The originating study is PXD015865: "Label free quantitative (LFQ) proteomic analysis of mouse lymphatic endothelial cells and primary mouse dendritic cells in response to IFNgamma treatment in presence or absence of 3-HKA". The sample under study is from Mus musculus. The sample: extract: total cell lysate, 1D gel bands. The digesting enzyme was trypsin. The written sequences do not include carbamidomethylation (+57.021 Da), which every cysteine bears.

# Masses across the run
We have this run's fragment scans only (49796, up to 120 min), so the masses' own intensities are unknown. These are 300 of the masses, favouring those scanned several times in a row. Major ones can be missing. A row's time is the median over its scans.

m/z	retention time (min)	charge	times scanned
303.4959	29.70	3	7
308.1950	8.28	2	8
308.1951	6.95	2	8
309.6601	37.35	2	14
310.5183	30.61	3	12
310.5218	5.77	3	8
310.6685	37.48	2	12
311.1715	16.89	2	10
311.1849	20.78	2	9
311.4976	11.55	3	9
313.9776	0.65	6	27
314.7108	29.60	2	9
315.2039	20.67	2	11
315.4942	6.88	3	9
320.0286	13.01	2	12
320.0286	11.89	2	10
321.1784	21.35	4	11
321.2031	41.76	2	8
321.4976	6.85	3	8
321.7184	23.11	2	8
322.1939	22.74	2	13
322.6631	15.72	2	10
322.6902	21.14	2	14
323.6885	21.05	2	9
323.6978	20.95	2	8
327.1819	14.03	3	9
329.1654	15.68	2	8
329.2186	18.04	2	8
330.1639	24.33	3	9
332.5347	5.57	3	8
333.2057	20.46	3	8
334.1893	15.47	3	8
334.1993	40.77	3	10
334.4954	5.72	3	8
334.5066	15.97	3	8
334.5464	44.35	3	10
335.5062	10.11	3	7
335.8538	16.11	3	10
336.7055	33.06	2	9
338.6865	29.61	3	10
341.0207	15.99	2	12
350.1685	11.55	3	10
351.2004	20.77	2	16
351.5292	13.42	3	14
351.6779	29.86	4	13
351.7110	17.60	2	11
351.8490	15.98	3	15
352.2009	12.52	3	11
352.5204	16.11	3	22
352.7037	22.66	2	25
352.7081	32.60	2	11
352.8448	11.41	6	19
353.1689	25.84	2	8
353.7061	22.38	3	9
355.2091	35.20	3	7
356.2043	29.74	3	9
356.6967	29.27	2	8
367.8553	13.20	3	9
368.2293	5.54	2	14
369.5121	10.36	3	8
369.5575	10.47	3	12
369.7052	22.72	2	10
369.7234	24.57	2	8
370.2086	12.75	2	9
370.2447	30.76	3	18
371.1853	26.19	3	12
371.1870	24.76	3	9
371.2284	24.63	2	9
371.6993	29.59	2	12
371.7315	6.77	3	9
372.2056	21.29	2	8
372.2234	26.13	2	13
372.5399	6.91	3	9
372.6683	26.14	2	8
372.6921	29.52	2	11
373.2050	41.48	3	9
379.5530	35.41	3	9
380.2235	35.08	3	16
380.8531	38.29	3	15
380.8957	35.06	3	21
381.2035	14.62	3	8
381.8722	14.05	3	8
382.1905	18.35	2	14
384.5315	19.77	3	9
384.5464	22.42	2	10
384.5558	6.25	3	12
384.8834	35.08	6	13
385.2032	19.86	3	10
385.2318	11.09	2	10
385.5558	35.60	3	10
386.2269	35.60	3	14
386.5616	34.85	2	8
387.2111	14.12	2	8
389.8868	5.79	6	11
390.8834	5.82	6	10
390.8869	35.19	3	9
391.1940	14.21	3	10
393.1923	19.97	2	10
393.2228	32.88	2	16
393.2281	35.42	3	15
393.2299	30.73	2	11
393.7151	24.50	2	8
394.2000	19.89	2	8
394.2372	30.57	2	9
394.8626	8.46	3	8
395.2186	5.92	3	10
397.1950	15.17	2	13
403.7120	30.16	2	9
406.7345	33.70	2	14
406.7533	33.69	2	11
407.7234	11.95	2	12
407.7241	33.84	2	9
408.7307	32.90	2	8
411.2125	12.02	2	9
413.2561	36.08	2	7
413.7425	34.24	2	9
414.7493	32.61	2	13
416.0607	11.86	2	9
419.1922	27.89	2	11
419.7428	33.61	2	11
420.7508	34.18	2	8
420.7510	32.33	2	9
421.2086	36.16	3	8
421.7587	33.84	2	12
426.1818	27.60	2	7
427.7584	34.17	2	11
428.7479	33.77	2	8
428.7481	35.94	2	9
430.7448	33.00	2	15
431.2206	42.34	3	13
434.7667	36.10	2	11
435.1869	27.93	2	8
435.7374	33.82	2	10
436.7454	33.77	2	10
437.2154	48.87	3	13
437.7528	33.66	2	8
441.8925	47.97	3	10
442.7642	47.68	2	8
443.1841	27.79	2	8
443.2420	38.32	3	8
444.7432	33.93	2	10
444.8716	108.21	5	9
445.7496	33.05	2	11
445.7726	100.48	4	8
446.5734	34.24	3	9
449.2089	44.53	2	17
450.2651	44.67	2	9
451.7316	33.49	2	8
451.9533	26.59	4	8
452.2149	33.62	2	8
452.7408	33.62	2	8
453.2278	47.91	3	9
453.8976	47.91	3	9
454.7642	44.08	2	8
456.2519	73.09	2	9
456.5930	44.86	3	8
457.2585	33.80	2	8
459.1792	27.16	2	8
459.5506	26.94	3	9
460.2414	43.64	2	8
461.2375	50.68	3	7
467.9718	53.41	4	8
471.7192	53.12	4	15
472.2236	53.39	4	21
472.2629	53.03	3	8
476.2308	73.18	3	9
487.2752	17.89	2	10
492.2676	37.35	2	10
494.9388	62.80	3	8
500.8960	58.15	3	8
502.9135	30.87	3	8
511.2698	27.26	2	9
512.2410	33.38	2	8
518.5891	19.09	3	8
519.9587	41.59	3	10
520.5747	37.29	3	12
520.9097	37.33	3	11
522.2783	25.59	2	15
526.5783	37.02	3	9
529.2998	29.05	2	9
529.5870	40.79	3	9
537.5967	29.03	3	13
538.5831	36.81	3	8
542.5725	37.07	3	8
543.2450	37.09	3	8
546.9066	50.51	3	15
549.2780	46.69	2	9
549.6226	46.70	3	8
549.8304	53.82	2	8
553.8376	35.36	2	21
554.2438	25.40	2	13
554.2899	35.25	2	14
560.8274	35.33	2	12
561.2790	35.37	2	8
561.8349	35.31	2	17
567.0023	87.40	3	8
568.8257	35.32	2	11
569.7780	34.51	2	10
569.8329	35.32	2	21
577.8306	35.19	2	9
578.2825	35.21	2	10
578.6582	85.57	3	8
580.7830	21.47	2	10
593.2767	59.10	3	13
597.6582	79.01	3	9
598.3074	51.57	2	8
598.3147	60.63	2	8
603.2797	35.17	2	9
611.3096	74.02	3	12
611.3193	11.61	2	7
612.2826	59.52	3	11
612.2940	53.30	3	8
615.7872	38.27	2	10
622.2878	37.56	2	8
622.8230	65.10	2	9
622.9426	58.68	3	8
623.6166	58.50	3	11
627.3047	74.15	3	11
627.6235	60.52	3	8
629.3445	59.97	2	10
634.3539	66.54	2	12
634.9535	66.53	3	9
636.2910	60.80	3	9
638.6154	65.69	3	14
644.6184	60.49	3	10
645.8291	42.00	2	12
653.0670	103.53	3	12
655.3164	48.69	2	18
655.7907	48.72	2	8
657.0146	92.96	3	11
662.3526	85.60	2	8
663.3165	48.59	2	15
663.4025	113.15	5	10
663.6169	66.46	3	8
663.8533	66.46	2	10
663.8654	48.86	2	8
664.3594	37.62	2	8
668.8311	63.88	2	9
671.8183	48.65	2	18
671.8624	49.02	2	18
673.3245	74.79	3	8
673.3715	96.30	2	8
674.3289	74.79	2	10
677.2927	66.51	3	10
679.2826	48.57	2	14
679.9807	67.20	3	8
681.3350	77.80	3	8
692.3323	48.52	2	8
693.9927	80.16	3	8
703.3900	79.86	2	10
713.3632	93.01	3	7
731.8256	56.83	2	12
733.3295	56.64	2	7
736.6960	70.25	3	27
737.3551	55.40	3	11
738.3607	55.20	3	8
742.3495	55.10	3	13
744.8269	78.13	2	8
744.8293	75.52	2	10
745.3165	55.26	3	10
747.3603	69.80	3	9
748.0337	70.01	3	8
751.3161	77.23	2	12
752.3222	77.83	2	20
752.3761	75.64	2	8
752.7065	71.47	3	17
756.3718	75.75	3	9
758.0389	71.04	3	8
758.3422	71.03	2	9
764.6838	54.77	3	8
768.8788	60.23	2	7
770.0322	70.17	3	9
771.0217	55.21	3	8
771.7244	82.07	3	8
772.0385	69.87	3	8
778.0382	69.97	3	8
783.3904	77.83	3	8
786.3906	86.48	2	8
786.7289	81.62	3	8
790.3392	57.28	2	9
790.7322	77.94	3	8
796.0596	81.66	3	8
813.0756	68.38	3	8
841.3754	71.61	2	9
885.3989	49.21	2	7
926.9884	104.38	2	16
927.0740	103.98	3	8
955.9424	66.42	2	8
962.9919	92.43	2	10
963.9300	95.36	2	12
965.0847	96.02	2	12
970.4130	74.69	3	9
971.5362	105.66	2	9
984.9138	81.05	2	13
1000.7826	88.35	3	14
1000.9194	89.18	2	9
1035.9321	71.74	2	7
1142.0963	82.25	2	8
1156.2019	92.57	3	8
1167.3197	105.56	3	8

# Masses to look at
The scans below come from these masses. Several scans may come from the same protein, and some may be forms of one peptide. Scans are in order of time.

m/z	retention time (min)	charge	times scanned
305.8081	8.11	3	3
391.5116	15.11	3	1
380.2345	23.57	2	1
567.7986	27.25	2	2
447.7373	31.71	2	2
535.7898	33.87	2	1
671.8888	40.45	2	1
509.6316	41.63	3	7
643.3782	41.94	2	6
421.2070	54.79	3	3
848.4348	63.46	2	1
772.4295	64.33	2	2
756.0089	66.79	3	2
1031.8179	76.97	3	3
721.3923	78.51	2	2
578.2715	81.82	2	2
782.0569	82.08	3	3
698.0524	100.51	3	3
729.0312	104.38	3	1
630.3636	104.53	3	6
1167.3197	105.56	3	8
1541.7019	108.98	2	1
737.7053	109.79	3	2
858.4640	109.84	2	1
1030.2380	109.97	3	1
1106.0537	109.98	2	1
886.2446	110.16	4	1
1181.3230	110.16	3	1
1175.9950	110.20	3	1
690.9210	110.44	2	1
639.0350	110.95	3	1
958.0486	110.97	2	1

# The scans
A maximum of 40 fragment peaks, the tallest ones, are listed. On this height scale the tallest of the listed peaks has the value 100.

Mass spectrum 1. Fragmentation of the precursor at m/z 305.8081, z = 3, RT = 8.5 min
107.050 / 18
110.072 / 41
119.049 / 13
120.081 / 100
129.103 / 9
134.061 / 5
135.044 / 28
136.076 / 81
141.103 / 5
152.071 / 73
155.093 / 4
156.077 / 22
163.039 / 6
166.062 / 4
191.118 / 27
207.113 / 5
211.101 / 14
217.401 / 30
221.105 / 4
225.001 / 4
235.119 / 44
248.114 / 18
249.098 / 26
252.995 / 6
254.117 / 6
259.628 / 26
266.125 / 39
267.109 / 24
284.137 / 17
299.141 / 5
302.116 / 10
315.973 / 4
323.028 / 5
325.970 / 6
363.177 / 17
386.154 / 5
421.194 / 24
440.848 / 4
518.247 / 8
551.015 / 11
Best hit: not identified

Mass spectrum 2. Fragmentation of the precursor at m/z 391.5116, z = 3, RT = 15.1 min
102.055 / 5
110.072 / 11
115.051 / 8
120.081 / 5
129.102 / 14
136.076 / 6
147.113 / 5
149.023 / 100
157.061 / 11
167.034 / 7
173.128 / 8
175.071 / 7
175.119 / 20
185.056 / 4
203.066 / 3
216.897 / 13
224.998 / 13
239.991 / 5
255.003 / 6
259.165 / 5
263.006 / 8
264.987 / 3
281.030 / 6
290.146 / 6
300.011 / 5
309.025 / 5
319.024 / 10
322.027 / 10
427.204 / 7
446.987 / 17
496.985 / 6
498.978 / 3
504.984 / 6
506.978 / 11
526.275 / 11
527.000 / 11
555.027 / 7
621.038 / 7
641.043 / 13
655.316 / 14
Best hit: SDDSIEVHDR (0.99)
Assignments: y1 (175.119), y2 (290.146), y3 (427.204), y4 (526.275), y5 (655.316), b2 (203.066), b2-H2O (185.056), a2 (175.071), imm. E (102.055), imm. H (110.072)

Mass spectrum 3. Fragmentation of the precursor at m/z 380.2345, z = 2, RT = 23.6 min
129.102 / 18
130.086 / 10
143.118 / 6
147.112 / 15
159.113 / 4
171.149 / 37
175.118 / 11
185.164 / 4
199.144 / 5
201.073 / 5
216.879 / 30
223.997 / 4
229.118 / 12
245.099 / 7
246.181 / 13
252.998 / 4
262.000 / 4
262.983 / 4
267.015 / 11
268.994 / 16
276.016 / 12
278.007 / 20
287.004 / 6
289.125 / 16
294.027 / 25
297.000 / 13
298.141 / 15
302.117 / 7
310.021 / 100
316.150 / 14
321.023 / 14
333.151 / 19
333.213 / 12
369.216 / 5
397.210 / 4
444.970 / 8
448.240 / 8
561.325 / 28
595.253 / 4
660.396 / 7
Best hit: VVLDSVK (0.99)
Assignments: y1 (147.112), y2 (246.181), y3 (333.213), y4 (448.240), y5 (561.325), y6 (660.396), b2 (199.144), y1-H2O (129.102), y1-NH3 (130.086), a2 (171.149), LDS-H2O internal (298.141), LDS internal (316.150)

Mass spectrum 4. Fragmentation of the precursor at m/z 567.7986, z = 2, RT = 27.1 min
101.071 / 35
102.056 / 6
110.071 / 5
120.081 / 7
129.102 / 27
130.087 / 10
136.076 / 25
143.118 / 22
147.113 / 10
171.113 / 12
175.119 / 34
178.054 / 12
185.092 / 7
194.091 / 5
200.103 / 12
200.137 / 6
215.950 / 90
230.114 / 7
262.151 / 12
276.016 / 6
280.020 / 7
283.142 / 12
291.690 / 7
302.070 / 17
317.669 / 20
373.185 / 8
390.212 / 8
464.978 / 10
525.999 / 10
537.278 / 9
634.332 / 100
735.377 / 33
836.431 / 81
Best hit: VAQTTPFNTR (0.99)
Assignments: y1 (175.119), y3 (390.212), y4 (537.278), y5 (634.332), y5²⁺ (317.669), y6 (735.377), y7 (836.431), b2 (171.113), y3-NH3 (373.185), a2 (143.118), AQ internal (200.103), QT internal (230.114), imm. Q (101.071), imm. F (120.081)

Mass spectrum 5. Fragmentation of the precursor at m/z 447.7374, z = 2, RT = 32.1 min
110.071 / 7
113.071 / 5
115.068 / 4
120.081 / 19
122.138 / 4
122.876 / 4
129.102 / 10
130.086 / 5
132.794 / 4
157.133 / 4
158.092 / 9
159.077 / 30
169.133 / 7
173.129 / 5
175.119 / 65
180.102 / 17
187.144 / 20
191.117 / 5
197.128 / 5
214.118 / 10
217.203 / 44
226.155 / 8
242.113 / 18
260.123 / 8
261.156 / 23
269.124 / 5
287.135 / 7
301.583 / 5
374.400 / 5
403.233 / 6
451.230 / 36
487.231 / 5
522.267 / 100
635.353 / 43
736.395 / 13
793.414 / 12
Best hit: TGTLAFER (0.99)
Assignments: y1 (175.119), y3 (451.230), y4 (522.267), y5 (635.353), y6 (736.395), y7 (793.414), b2 (159.077), b3 (260.123), y1-NH3 (158.092), y2-NH3 (287.135), b3-H2O (242.113), imm. F (120.081)

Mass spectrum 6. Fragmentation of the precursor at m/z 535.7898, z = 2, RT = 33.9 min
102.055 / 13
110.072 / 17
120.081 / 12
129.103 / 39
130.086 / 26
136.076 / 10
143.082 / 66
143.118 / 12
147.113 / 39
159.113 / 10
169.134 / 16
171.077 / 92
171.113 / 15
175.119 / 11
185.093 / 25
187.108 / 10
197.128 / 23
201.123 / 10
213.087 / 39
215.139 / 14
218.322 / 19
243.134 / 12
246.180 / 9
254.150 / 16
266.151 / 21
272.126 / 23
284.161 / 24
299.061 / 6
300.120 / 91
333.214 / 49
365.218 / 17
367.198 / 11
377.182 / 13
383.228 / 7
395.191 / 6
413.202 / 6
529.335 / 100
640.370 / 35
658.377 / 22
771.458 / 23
Best hit: [Delta:H(2)C(2)]-SGEIEPVSVK (0.85); else another sequence or form (0.15)
Assignments: y1 (147.113), y2 (246.180), y3 (333.214), y5 (529.335), y6 (658.377), y7 (771.458), b2 (171.077), b3 (300.120), b4 (413.202), y1-H2O (129.103), y1-NH3 (130.086), y6-H2O (640.370), b4-H2O (395.191), a2 (143.082), a3 (272.126), VS-CO internal (159.113), PV-CO internal (169.134), VS internal (187.108), PV internal (197.128), EI-CO internal (215.139), EI internal (243.134), PVS-H2O internal (266.151), PVS internal (284.161), PVSV internal (383.228), imm. E (102.055)

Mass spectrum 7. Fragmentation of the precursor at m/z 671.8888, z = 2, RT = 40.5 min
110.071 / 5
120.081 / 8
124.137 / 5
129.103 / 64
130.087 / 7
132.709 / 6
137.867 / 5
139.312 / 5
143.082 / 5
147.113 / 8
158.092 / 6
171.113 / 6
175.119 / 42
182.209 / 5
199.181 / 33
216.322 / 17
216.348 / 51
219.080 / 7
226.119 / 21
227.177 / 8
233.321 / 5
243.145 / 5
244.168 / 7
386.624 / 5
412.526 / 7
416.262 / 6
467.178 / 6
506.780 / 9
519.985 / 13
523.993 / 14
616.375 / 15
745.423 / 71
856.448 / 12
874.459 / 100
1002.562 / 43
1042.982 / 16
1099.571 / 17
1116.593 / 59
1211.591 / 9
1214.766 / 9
Best hit: ILNKEESLLQR (0.99)
Assignments: y1 (175.119), y3 (416.262), y5 (616.375), y6 (745.423), y7 (874.459), y8 (1002.562), y9 (1116.593), b2 (227.177), y1-NH3 (158.092), y7-H2O (856.448), y9-NH3 (1099.571), a2 (199.181), NK internal (243.145)

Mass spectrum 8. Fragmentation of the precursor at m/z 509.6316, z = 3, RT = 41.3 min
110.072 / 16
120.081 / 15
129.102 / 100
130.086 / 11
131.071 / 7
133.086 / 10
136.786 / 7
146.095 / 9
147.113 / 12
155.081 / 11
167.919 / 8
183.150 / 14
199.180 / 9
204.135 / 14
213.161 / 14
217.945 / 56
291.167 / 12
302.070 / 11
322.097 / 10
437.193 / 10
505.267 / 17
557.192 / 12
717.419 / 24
Best hit: no confident match

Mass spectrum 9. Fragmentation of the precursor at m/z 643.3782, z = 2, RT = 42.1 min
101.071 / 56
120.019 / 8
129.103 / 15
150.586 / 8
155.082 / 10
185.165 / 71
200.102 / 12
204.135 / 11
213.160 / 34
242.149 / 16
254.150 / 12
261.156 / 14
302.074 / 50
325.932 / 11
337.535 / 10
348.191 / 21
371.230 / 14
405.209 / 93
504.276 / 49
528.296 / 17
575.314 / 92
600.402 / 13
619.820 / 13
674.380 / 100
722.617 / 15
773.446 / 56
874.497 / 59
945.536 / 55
Best hit: VLQATVVAVGSGGK (0.99)
Assignments: y2 (204.135), y3 (261.156), y4 (348.191), y5 (405.209), y6 (504.276), y7 (575.314), y8 (674.380), y9 (773.446), y10 (874.497), y11 (945.536), b2 (213.160), y1-H2O (129.103), y12-H2O²⁺ (528.296), a2 (185.165), QA internal (200.102), LQ internal (242.149), ATVV internal (371.230), imm. Q (101.071)

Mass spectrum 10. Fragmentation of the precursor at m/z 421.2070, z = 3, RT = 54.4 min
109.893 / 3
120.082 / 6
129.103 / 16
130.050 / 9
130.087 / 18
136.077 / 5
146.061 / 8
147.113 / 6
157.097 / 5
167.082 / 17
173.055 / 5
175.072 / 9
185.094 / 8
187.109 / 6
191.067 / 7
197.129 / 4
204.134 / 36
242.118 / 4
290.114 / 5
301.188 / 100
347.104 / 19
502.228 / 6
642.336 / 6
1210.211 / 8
Best hit: SSISWDGLDPGK (0.85); else another sequence or form (0.15)
Assignments: y1 (147.113), y2 (204.134), y3 (301.188), b2 (175.072), y1-H2O (129.103), y1-NH3 (130.087), y2-NH3 (187.109), DG internal (173.055), ISWD internal (502.228)

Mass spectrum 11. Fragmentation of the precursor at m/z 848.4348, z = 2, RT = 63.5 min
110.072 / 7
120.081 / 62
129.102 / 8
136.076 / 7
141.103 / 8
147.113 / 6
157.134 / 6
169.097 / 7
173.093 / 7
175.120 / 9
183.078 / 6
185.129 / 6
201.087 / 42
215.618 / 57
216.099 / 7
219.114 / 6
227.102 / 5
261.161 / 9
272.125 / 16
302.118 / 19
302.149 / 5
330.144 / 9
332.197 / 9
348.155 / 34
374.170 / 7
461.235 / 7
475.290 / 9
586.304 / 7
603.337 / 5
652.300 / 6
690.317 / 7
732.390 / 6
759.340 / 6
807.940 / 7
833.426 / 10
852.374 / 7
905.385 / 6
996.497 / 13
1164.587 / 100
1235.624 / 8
Best hit: EAFLAPAYTEQSQIK (0.99)
Assignments: y1 (147.113), y4 (475.290), y5 (603.337), y6 (732.390), y7 (833.426), y8 (996.497), y10 (1164.587), y11 (1235.624), b2 (201.087), b3 (348.155), b4 (461.235), y1-H2O (129.102), b2-H2O (183.078), b3-H2O (330.144), a2 (173.093), AP-CO internal (141.103), LA-CO internal (157.134), AP internal (169.097), LA internal (185.129), QS internal (216.099), AF internal (219.114), FL internal (261.161), AFL internal (332.197), imm. F (120.081), imm. Y (136.076)

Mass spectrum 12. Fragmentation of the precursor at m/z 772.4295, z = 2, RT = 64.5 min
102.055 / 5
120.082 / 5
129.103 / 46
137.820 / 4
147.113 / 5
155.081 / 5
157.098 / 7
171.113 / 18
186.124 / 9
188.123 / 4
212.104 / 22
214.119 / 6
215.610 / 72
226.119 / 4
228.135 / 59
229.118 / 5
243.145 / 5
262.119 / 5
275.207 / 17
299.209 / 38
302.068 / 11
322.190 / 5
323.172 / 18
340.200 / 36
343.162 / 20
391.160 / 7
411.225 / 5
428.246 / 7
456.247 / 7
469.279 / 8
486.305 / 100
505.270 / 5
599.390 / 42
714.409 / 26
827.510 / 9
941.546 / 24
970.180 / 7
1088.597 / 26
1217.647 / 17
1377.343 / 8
Best hit: LGGVEFNIDLPNKK (0.99)
Assignments: y1 (147.113), y2 (275.207), y4 (486.305), y5 (599.390), y6 (714.409), y7 (827.510), y8 (941.546), y9 (1088.597), y10 (1217.647), b2 (171.113), b3 (228.135), b5 (456.247), y1-H2O (129.103), y4-NH3 (469.279), GV internal (157.098), PN internal (212.104), GGV internal (214.119), VE internal (229.118), NK internal (243.145), FN internal (262.119), PNK internal (340.200), NID internal (343.162), EFN internal (391.160), imm. E (102.055), imm. F (120.082)

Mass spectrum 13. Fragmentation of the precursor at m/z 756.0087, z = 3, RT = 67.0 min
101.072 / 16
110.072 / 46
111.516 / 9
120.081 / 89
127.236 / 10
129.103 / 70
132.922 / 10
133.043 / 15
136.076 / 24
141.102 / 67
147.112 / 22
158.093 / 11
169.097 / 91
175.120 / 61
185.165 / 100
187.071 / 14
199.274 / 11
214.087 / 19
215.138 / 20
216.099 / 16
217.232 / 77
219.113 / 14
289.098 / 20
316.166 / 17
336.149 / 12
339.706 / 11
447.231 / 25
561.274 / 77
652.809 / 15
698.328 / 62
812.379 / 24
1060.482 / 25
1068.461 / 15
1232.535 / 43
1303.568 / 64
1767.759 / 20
Best hit: VIPAFM[Oxidation]CQAGDFTNHNGTGGR (0.90)
Assignments: y1 (175.120), y5 (447.231), y6 (561.274), y7 (698.328), y8 (812.379), y10 (1060.482), y12 (1232.535), y13 (1303.568), y1-NH3 (158.093), a2 (185.165), PA-CO internal (141.102), PA internal (169.097), TN internal (216.099), AF internal (219.113), CQ internal (289.098), PAF internal (316.166), imm. Q (101.072), imm. H (110.072), imm. F (120.081), imm. C(cam) (133.043)

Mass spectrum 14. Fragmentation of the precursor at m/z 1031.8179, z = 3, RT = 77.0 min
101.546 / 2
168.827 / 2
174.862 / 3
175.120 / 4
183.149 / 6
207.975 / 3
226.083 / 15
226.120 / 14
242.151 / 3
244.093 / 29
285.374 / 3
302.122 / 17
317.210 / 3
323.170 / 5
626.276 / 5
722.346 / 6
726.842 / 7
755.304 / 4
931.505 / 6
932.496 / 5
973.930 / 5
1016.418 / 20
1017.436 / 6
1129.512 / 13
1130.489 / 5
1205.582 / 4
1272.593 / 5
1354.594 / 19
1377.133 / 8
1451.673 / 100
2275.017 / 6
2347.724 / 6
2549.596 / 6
Best hit: ENVPEDSRPSTGYPLPPQIFNECQYR (0.90)
Assignments: y1 (175.120), y4 (626.276), y5 (755.304), y7 (1016.418), y8 (1129.512), y11 (1451.673), y20²⁺ (1205.582), b2 (244.093), b2-H2O (226.083), PQ internal (226.120), QI internal (242.151), PPQ internal (323.170)

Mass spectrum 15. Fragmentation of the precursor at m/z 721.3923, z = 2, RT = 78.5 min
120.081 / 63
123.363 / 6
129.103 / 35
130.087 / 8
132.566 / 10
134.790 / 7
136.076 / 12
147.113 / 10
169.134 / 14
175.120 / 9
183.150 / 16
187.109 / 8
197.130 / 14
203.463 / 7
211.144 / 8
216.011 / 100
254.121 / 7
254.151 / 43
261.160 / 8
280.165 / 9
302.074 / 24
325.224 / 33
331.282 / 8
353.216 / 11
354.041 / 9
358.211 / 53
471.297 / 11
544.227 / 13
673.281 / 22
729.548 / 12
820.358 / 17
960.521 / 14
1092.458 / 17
Best hit: [Delta:H(2)C(2)]-LGGVEFNIDLPNK (0.85); else another sequence or form (0.15)
Assignments: y1 (147.113), y2 (261.160), y3 (358.211), y4 (471.297), y8 (960.521), b2 (197.130), b3 (254.151), b4 (353.216), y1-H2O (129.103), y1-NH3 (130.087), a2 (169.134), a4 (325.224), imm. F (120.081)

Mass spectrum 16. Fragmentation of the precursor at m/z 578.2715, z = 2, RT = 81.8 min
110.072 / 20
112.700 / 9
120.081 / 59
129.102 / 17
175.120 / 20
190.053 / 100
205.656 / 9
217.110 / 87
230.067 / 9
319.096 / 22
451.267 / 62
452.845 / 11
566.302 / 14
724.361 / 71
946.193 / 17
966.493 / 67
Best hit: [Acetyl]-M[Oxidation]ELSADYLR (0.99)
Assignments: y1 (175.120), y3 (451.267), y6 (724.361), y8 (966.493), b1 (190.053), b2 (319.096)

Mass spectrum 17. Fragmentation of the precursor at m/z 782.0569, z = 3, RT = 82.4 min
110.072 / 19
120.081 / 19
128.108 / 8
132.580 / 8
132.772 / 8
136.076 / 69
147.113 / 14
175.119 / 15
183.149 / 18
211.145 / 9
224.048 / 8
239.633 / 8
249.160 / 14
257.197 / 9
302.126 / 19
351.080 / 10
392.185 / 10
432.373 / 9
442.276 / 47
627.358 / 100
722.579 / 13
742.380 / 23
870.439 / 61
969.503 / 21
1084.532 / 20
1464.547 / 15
Best hit: GANSSSGNPLVYLDVGADGQPLGR (0.90)
Assignments: y1 (175.119), y4 (442.276), y6 (627.358), y7 (742.380), y9 (870.439), y10 (969.503), y11 (1084.532), PL-CO internal (183.149), PL internal (211.145), imm. Y (136.076)

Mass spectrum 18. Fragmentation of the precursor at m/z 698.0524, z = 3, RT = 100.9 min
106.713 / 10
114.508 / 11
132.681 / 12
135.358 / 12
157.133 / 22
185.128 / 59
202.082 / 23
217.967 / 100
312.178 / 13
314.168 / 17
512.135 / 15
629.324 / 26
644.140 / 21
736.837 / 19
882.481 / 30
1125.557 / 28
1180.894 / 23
Best hit: LAEIISNILNEQESLIHR (0.90)
Assignments: y2 (312.178), y7 (882.481), y9 (1125.557), b2 (185.128), b3 (314.168), a2 (157.133)

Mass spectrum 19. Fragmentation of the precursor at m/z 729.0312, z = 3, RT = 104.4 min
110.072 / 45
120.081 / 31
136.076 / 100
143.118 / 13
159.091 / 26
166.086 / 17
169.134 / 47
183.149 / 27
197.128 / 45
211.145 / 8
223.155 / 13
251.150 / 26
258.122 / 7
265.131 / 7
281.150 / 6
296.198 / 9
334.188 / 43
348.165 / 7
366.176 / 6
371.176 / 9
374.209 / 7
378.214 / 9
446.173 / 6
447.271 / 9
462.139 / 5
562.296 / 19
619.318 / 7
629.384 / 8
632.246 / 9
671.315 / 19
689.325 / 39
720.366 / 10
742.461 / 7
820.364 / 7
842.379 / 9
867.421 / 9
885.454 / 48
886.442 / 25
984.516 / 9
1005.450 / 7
Best hit: VAWDCPIYPVVPVHLDGTF (0.90)
Assignments: y1 (166.086), y6 (689.325), y8 (885.454), y9 (984.516), b5 (632.246), b7 (842.379), b8 (1005.450), y6-H2O (671.315), a2 (143.118), PV-CO internal (169.134), PI-CO internal (183.149), PV internal (197.128), PI internal (211.145), HL-CO internal (223.155), HL internal (251.150), AW internal (258.122), PVV internal (296.198), PVH internal (334.188), HLD internal (366.176), CPI internal (371.176), PIY internal (374.209), PVHL internal (447.271), PVHLD internal (562.296), PVHLDG internal (619.318), imm. H (110.072), imm. F (120.081), imm. Y (136.076), imm. W (159.091)

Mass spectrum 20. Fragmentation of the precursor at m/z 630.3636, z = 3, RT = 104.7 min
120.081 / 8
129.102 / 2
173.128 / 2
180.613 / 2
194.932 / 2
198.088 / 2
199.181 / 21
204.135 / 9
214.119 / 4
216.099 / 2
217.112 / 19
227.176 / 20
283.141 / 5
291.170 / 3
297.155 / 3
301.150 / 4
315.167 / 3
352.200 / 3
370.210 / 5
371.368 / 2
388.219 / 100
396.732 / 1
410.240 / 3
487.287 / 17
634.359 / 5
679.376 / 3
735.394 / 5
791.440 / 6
Best hit: ILVNSITSLVNTFVPSGK (0.90)
Assignments: y2 (204.135), y3 (291.170), y4 (388.219), y5 (487.287), y6 (634.359), y7 (735.394), b2 (227.176), y1-H2O (129.102), y4-H2O (370.210), a2 (199.181), NT-H2O internal (198.088), VN internal (214.119), NT internal (216.099), VNS-H2O internal (283.141), NSI-H2O internal (297.155), VNS internal (301.150), NSI internal (315.167), imm. F (120.081)

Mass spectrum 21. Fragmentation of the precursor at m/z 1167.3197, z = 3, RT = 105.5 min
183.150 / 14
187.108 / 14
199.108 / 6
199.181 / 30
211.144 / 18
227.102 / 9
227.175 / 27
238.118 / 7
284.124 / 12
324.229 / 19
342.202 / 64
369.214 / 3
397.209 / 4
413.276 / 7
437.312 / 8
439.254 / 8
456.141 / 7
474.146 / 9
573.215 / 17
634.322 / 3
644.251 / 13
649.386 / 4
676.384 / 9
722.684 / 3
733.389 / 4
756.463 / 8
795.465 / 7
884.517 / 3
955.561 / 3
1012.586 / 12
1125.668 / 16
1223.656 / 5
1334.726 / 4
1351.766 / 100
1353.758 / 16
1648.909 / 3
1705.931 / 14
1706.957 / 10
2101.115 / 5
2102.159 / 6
Best hit: LLDVPILLTEQYPEGLGPTVPELGAQGIRPVSK (0.90)
Assignments: y7 (756.463), y8 (884.517), y9 (955.561), y10 (1012.586), y11 (1125.668), y13 (1351.766), y13²⁺ (676.384), y16 (1648.909), y17 (1705.931), y21 (2102.159), b2 (227.175), b3 (342.202), y13-NH3 (1334.726), a2 (199.181), PI-CO internal (183.150), VS internal (187.108), PT internal (199.108), PI internal (211.144), PE internal (227.102), PEG internal (284.124), PIL internal (324.229), LGPT internal (369.214), PEGL internal (397.209), PILL internal (437.312), VPEL internal (439.254)

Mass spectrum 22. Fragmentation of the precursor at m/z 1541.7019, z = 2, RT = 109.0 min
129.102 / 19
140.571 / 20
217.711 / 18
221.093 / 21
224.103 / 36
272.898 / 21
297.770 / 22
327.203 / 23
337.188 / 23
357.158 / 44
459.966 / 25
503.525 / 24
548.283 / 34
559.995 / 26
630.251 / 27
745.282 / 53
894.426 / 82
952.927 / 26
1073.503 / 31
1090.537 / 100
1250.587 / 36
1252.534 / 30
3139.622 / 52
Best hit: YGIPGSICDDYMVTLFCPVCSVCQLK (0.60); else another sequence or form (0.40)
Assignments: y4 (548.283), y7 (894.426), y9 (1090.537), y10 (1250.587), b2 (221.093), y1-H2O (129.102), y9-NH3 (1073.503), CPV internal (357.158)

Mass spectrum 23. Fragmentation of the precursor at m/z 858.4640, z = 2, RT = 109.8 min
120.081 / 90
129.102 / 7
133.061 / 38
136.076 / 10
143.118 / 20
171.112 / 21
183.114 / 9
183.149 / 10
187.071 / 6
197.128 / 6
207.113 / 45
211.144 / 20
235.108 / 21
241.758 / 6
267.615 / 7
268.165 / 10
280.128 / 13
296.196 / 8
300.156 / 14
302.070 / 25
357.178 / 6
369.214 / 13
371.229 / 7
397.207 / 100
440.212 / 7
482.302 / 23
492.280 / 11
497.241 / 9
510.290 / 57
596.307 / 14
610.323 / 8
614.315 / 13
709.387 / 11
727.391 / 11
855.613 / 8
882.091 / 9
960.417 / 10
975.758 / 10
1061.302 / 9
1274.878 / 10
Best hit: GIADVTGIPLGEIISFN (0.85); else another sequence or form (0.15)
Assignments: y1 (133.061), y2 (280.128), b2 (171.112), b4 (357.178), b7 (614.315), b8 (727.391), b7-H2O (596.307), b8-H2O (709.387), a2 (143.118), GIP internal (268.165), IAD internal (300.156), TGIP internal (369.214), VTGI internal (371.229), PLGE internal (397.207), PLGEI internal (510.290), imm. F (120.081)

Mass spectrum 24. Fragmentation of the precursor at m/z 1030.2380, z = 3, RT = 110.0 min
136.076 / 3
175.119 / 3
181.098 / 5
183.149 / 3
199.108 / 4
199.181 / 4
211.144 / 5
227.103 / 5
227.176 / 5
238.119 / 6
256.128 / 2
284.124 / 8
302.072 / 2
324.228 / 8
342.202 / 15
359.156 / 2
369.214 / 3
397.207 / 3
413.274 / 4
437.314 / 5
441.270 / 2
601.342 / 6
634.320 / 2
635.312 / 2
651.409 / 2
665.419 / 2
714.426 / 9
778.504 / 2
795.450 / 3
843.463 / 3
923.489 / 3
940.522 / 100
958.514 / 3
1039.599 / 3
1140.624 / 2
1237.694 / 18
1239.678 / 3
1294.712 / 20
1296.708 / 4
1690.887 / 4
Compared with scan 21, this peptide measures about 411.25 Da lighter. The peaks in common include that scan's b2 and b3. Moved by the same mass: scan 21's y10 to 601.342 (y6 here), y11 to 714.426 (y7 here), y13 to 940.522 (y9 here), y17 to 1294.712 (y13 here).
Best hit: LLDVPILLTEQYPEGLGPTVPELGAQGIR (0.99)
Assignments: y1 (175.119), y6 (601.342), y7 (714.426), y8 (843.463), y9 (940.522), y10 (1039.599), y12 (1237.694), y13 (1294.712), b2 (227.176), b3 (342.202), b4 (441.270), b6 (651.409), y9-NH3 (923.489), a2 (199.181), a4 (413.274), PT-H2O internal (181.098), PI-CO internal (183.149), PT internal (199.108), PI internal (211.144), PE internal (227.103), GPT-H2O internal (238.119), GPT internal (256.128), PEG internal (284.124), PIL internal (324.228), TEQ internal (359.156), LGPT internal (369.214), PEGL internal (397.207), PILL internal (437.314), imm. Y (136.076)

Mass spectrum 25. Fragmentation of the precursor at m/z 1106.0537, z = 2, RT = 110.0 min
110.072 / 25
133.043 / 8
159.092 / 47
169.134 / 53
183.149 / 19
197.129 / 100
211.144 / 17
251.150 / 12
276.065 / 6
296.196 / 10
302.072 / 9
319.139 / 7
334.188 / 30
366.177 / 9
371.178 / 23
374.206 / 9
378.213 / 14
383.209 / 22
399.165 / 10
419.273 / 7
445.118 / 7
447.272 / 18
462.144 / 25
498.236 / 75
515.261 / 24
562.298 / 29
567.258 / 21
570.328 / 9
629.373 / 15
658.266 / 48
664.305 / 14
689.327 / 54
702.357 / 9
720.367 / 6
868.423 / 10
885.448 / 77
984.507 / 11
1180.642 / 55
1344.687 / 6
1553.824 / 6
Best hit: [Delta:H(2)C(2)]-VAWDCPIYPVVPVHLDGTF (0.40); else another sequence or form (0.60)
Assignments: y6 (689.327), y8 (885.448), y9 (984.507), y11 (1180.642), b2 (197.129), b3 (383.209), b4 (498.236), b5 (658.266), a2 (169.134), PI-CO internal (183.149), PI internal (211.144), HL internal (251.150), DC internal (276.065), PVV internal (296.196), PVH internal (334.188), HLD internal (366.177), CPI internal (371.178), PIY internal (374.206), PVHL internal (447.272), WDC internal (462.144), PVHLD internal (562.298), PIYPV internal (570.328), imm. H (110.072), imm. C(cam) (133.043), imm. W (159.092)

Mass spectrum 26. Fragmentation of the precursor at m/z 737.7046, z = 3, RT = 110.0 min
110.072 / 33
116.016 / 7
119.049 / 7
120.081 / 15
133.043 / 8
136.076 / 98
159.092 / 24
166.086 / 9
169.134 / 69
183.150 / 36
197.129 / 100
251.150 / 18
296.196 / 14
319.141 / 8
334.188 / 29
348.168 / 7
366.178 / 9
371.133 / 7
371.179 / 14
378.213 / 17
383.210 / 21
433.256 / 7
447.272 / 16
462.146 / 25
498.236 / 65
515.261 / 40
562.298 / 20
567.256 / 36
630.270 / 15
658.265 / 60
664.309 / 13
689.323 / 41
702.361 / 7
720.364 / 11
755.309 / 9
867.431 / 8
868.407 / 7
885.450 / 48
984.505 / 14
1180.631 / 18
Compared with scan 19, this peptide measures about 26.02 Da heavier. Shared peaks include that scan's y1, y6, y8 and y9. Shifted by that mass: that scan's b5 to 658.265, b7 to 868.407.
Best hit: [Delta:H(2)C(2)]-VAWDCPIYPVVPVHLDGTF (0.90)
Assignments: y1 (166.086), y6 (689.323), y8 (885.450), y9 (984.505), y11 (1180.631), b2 (197.129), b3 (383.210), b4 (498.236), b5 (658.265), b6 (755.309), b7 (868.407), y8-H2O (867.431), a2 (169.134), a5 (630.270), HL internal (251.150), PVV internal (296.196), PVH internal (334.188), HLD internal (366.178), VPVH internal (433.256), PVHL internal (447.272), WDC internal (462.146), PVHLD internal (562.298), imm. H (110.072), imm. F (120.081), imm. C(cam) (133.043), imm. Y (136.076), imm. W (159.092)

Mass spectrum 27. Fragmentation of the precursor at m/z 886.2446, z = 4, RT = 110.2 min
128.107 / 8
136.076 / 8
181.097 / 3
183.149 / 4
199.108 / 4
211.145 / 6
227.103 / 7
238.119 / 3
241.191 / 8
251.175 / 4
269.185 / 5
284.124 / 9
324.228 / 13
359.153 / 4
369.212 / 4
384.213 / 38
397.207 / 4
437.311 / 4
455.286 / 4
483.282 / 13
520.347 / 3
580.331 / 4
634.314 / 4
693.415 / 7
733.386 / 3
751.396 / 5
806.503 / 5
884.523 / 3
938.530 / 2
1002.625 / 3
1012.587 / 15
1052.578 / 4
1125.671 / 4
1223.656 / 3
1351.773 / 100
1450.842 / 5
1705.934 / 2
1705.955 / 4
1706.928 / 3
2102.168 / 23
Best hit: [Acetyl]-LLDVPILLTEQYPEGLGPTVPELGAQGIRPVSK (0.40); else another sequence or form (0.60)
Assignments: y8 (884.523), y10 (1012.587), y11 (1125.671), y13 (1351.773), y14 (1450.842), y17 (1705.955), y19²⁺ (938.530), y21 (2102.168), b2 (269.185), b3 (384.213), b4 (483.282), b5 (580.331), b6 (693.415), b7 (806.503), b2-H2O (251.175), b9-H2O (1002.625), b15-H2O (1705.934), a1 (128.107), a2 (241.191), a4 (455.286), PT-H2O internal (181.097), PI-CO internal (183.149), PT internal (199.108), PI internal (211.145), PE internal (227.103), PEG internal (284.124), PIL internal (324.228), TEQ internal (359.153), LGPT internal (369.212), PEGL internal (397.207), PILL internal (437.311), imm. Y (136.076), b15-H2O iso1 (1706.928)

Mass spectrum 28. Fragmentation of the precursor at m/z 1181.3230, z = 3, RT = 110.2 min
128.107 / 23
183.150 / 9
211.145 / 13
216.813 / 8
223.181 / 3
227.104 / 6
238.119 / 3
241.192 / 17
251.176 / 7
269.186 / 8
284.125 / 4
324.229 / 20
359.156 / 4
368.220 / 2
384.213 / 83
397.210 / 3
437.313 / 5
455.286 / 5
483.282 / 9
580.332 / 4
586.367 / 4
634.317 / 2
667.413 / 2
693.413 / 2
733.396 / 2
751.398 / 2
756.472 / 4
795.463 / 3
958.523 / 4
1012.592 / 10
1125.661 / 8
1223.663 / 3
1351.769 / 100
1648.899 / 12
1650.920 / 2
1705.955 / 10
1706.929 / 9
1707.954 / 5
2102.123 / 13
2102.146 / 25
Best hit: [Acetyl]-LLDVPILLTEQYPEGLGPTVPELGAQGIRPVSK (0.40); else another sequence or form (0.60)
Assignments: y5 (586.367), y7 (756.472), y10 (1012.592), y11 (1125.661), y13 (1351.769), y17 (1705.955), y21 (2102.146), b2 (269.186), b3 (384.213), b4 (483.282), b5 (580.332), b6 (693.413), b2-H2O (251.176), b14-H2O (1648.899), a1 (128.107), a2 (241.192), a4 (455.286), PI-CO internal (183.150), PI internal (211.145), PE internal (227.104), PEG internal (284.125), PIL internal (324.229), TEQ internal (359.156), PEGL internal (397.210), PILL internal (437.313)

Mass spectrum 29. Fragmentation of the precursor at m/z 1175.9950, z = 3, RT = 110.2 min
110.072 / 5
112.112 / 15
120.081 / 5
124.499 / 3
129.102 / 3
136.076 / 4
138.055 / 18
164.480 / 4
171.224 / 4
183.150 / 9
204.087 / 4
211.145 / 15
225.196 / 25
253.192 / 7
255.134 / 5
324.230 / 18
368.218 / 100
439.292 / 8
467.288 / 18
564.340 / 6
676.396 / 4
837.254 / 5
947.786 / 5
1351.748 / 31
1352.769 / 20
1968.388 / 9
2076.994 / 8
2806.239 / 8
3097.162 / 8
Best hit: [Delta:H(2)C(2)]-LLDVPILLTEQYPEGLGPTVPELGAQGIRPVSK (0.40); else another sequence or form (0.60)
Assignments: y13²⁺ (676.396), b2 (253.192), b3 (368.218), b4 (467.288), b5 (564.340), y1-H2O (129.102), a1 (112.112), a2 (225.196), a4 (439.292), PI-CO internal (183.150), PI internal (211.145), PIL internal (324.230), imm. Y (136.076)

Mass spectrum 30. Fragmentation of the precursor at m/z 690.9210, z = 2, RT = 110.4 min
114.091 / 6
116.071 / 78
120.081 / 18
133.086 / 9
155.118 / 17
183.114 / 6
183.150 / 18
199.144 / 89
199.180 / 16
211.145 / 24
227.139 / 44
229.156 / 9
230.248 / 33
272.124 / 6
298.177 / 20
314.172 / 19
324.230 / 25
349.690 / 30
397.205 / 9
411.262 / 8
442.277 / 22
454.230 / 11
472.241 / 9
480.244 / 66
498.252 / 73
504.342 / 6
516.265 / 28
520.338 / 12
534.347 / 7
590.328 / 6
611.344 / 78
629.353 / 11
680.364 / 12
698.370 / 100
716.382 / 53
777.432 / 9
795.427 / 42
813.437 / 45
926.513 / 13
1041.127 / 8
Best hit: [Delta:H(2)C(2)]-TVSTTISPLLLIP (0.90)
Assignments: y1 (116.071), y2 (229.156), b2 (227.139), b3 (314.172), b5 (516.265), b6 (629.353), b7 (716.382), b8 (813.437), b9 (926.513), y2-H2O (211.145), y3-H2O (324.230), b4-H2O (397.205), b5-H2O (498.252), b6-H2O (611.344), b7-H2O (698.370), b8-H2O (795.427), a2 (199.144), ISP internal (298.177), ISPL internal (411.262)

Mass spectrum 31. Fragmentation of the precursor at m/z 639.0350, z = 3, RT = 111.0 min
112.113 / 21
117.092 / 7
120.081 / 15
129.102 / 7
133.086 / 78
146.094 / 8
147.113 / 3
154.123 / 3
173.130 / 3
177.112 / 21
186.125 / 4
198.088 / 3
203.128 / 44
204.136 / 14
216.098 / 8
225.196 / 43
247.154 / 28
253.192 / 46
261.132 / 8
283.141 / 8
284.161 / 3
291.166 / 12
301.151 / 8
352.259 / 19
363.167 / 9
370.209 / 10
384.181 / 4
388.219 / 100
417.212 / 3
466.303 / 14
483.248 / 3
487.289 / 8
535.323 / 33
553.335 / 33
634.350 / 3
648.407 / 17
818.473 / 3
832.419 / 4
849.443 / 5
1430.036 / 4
Compared with scan 20, this peptide measures about 26.01 Da heavier. Recurring here: scan 20's y2, y3, y4, y5 and y6. Moved by the same mass: that scan's b2 to 253.192.
Best hit: [Delta:H(2)C(2)]-ILVNSITSLVNTFVPSGK (0.90)
Assignments: y1 (147.113), y2 (204.136), y3 (291.166), y4 (388.219), y5 (487.289), y6 (634.350), y8 (849.443), b2 (253.192), b3 (352.259), b4 (466.303), b5 (553.335), y1-H2O (129.102), y2-H2O (186.125), y4-H2O (370.209), y8-NH3 (832.419), b5-H2O (535.323), b6-H2O (648.407), a1 (112.113), a2 (225.196), NT-H2O internal (198.088), NT internal (216.098), VNS-H2O internal (283.141), VPS internal (284.161), VNS internal (301.151), NTF internal (363.167), imm. F (120.081)

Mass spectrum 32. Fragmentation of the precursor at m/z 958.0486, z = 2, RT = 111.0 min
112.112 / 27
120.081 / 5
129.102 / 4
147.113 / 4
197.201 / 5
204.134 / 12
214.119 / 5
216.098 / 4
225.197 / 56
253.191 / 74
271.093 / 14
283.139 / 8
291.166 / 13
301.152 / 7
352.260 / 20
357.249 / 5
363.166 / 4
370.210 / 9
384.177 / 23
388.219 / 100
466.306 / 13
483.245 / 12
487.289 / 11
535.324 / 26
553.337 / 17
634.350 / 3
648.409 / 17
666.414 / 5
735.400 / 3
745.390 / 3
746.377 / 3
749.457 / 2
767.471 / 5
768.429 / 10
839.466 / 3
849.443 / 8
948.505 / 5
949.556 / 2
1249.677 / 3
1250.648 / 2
Same neutral mass as scan 31, in a different charge state and at about the same time. Shared peaks include that scan's b5, y1, y2, y3, y4, y5, y6 and y8.
Best hit: [Delta:H(2)C(2)]-ILVNSITSLVNTFVPSGK (0.90)
Assignments: y1 (147.113), y2 (204.134), y3 (291.166), y4 (388.219), y5 (487.289), y6 (634.350), y7 (735.400), y8 (849.443), y9 (948.505), y12 (1249.677), b2 (253.191), b3 (352.260), b4 (466.306), b5 (553.337), b6 (666.414), b7 (767.471), y1-H2O (129.102), y4-H2O (370.210), b5-H2O (535.324), b6-H2O (648.409), b7-H2O (749.457), b9-H2O (949.556), a1 (112.112), a2 (225.197), VN internal (214.119), NT internal (216.098), VNS-H2O internal (283.139), VNS internal (301.152), NTF internal (363.166), imm. F (120.081)

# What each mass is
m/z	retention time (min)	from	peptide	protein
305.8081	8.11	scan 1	unlabelled	-
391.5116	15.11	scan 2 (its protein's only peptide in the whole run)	SDDSIEVHDR	Samsn1 (rests on one peptide)
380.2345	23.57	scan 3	VVLDSVK	Tbca
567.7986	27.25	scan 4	VAQTTPFNTR	H2-DMb1
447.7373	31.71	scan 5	TGTLAFER	Alox5ap
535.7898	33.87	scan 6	[Delta:H(2)C(2)]-SGEIEPVSVK	Hspe1
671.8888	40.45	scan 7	ILNKEESLLQR	H2-DMb1
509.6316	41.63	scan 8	unlabelled	-
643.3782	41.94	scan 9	VLQATVVAVGSGGK	Hspe1
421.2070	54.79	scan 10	SSISWDGLDPGK	Pebp1
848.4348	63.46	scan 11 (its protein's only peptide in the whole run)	EAFLAPAYTEQSQIK	Psenen (rests on one peptide)
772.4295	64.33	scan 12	LGGVEFNIDLPNKK	Atox1
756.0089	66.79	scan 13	VIPAFM[Oxidation]CQAGDFTNHNGTGGR	Ppif
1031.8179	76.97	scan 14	ENVPEDSRPSTGYPLPPQIFNECQYR	Sh3bgrl
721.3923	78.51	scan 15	[Delta:H(2)C(2)]-LGGVEFNIDLPNK	Atox1
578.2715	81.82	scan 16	[Acetyl]-M[Oxidation]ELSADYLR	Bola2
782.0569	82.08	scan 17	GANSSSGNPLVYLDVGADGQPLGR	Ppif
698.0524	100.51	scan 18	LAEIISNILNEQESLIHR	a variant or close relative of H2-DMb1
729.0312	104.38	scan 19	VAWDCPIYPVVPVHLDGTF	Ear6
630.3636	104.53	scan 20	ILVNSITSLVNTFVPSGK	Asah1
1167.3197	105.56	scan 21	LLDVPILLTEQYPEGLGPTVPELGAQGIRPVSK	Isoc2a
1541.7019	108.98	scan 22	YGIPGSICDDYMVTLFCPVCSVCQLK (uncertain)	Plac8, if the peptide is right
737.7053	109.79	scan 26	[Delta:H(2)C(2)]-VAWDCPIYPVVPVHLDGTF	Ear6
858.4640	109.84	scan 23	GIADVTGIPLGEIISFN	Asah1
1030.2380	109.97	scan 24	LLDVPILLTEQYPEGLGPTVPELGAQGIR	Isoc2a
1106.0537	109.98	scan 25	[Delta:H(2)C(2)]-VAWDCPIYPVVPVHLDGTF (only a guess)	Ear6, if the peptide is right
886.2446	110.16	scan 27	[Acetyl]-LLDVPILLTEQYPEGLGPTVPELGAQGIRPVSK (only a guess)	Isoc2a, if the peptide is right
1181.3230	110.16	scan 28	[Acetyl]-LLDVPILLTEQYPEGLGPTVPELGAQGIRPVSK (only a guess)	Isoc2a, if the peptide is right
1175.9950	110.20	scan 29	[Delta:H(2)C(2)]-LLDVPILLTEQYPEGLGPTVPELGAQGIRPVSK (only a guess)	Isoc2a, if the peptide is right
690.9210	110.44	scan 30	[Delta:H(2)C(2)]-TVSTTISPLLLIP	Alox5ap
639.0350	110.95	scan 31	[Delta:H(2)C(2)]-ILVNSITSLVNTFVPSGK	Asah1
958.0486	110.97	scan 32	[Delta:H(2)C(2)]-ILVNSITSLVNTFVPSGK	Asah1

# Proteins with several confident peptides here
- Scans 4, 7 and 18: 3 peptides of Class II histocompatibility antigen, M beta 1 chain (H2-DMb1, P35737) or of its close relatives.
- Scans 5 and 30: 2 peptides of Arachidonate 5-lipoxygenase-activating protein (Alox5ap, P30355). These scans cover residues 45-52 and 149-161 of its 161 residues.
- Scans 6 and 9: 2 peptides of 10 kDa heat shock protein, mitochondrial (Hspe1, Q64433). These scans cover residues 41-54 and 57-66 of its 102 residues.
- Scans 12 and 15: 2 peptides of Copper transport protein ATOX1 (Atox1, O08997). These scans cover residues 26-39 of its 68 residues.
- Scans 13 and 17: 2 peptides of Peptidyl-prolyl cis-trans isomerase F, mitochondrial (Ppif, Q99KR7). These scans cover residues 37-60 and 97-117 of its 206 residues.
- Scans 20, 23, 31 and 32: 2 peptides of Acid ceramidase (Asah1, Q9WV54). These scans cover residues 74-91 and 117-133 of its 394 residues.
- Scans 21 and 24: 2 peptides of Isochorismatase domain-containing protein 2A (Isoc2a, P85094). These scans cover residues 50-82 of its 206 residues. Scans 27, 28 and 29 may belong here too.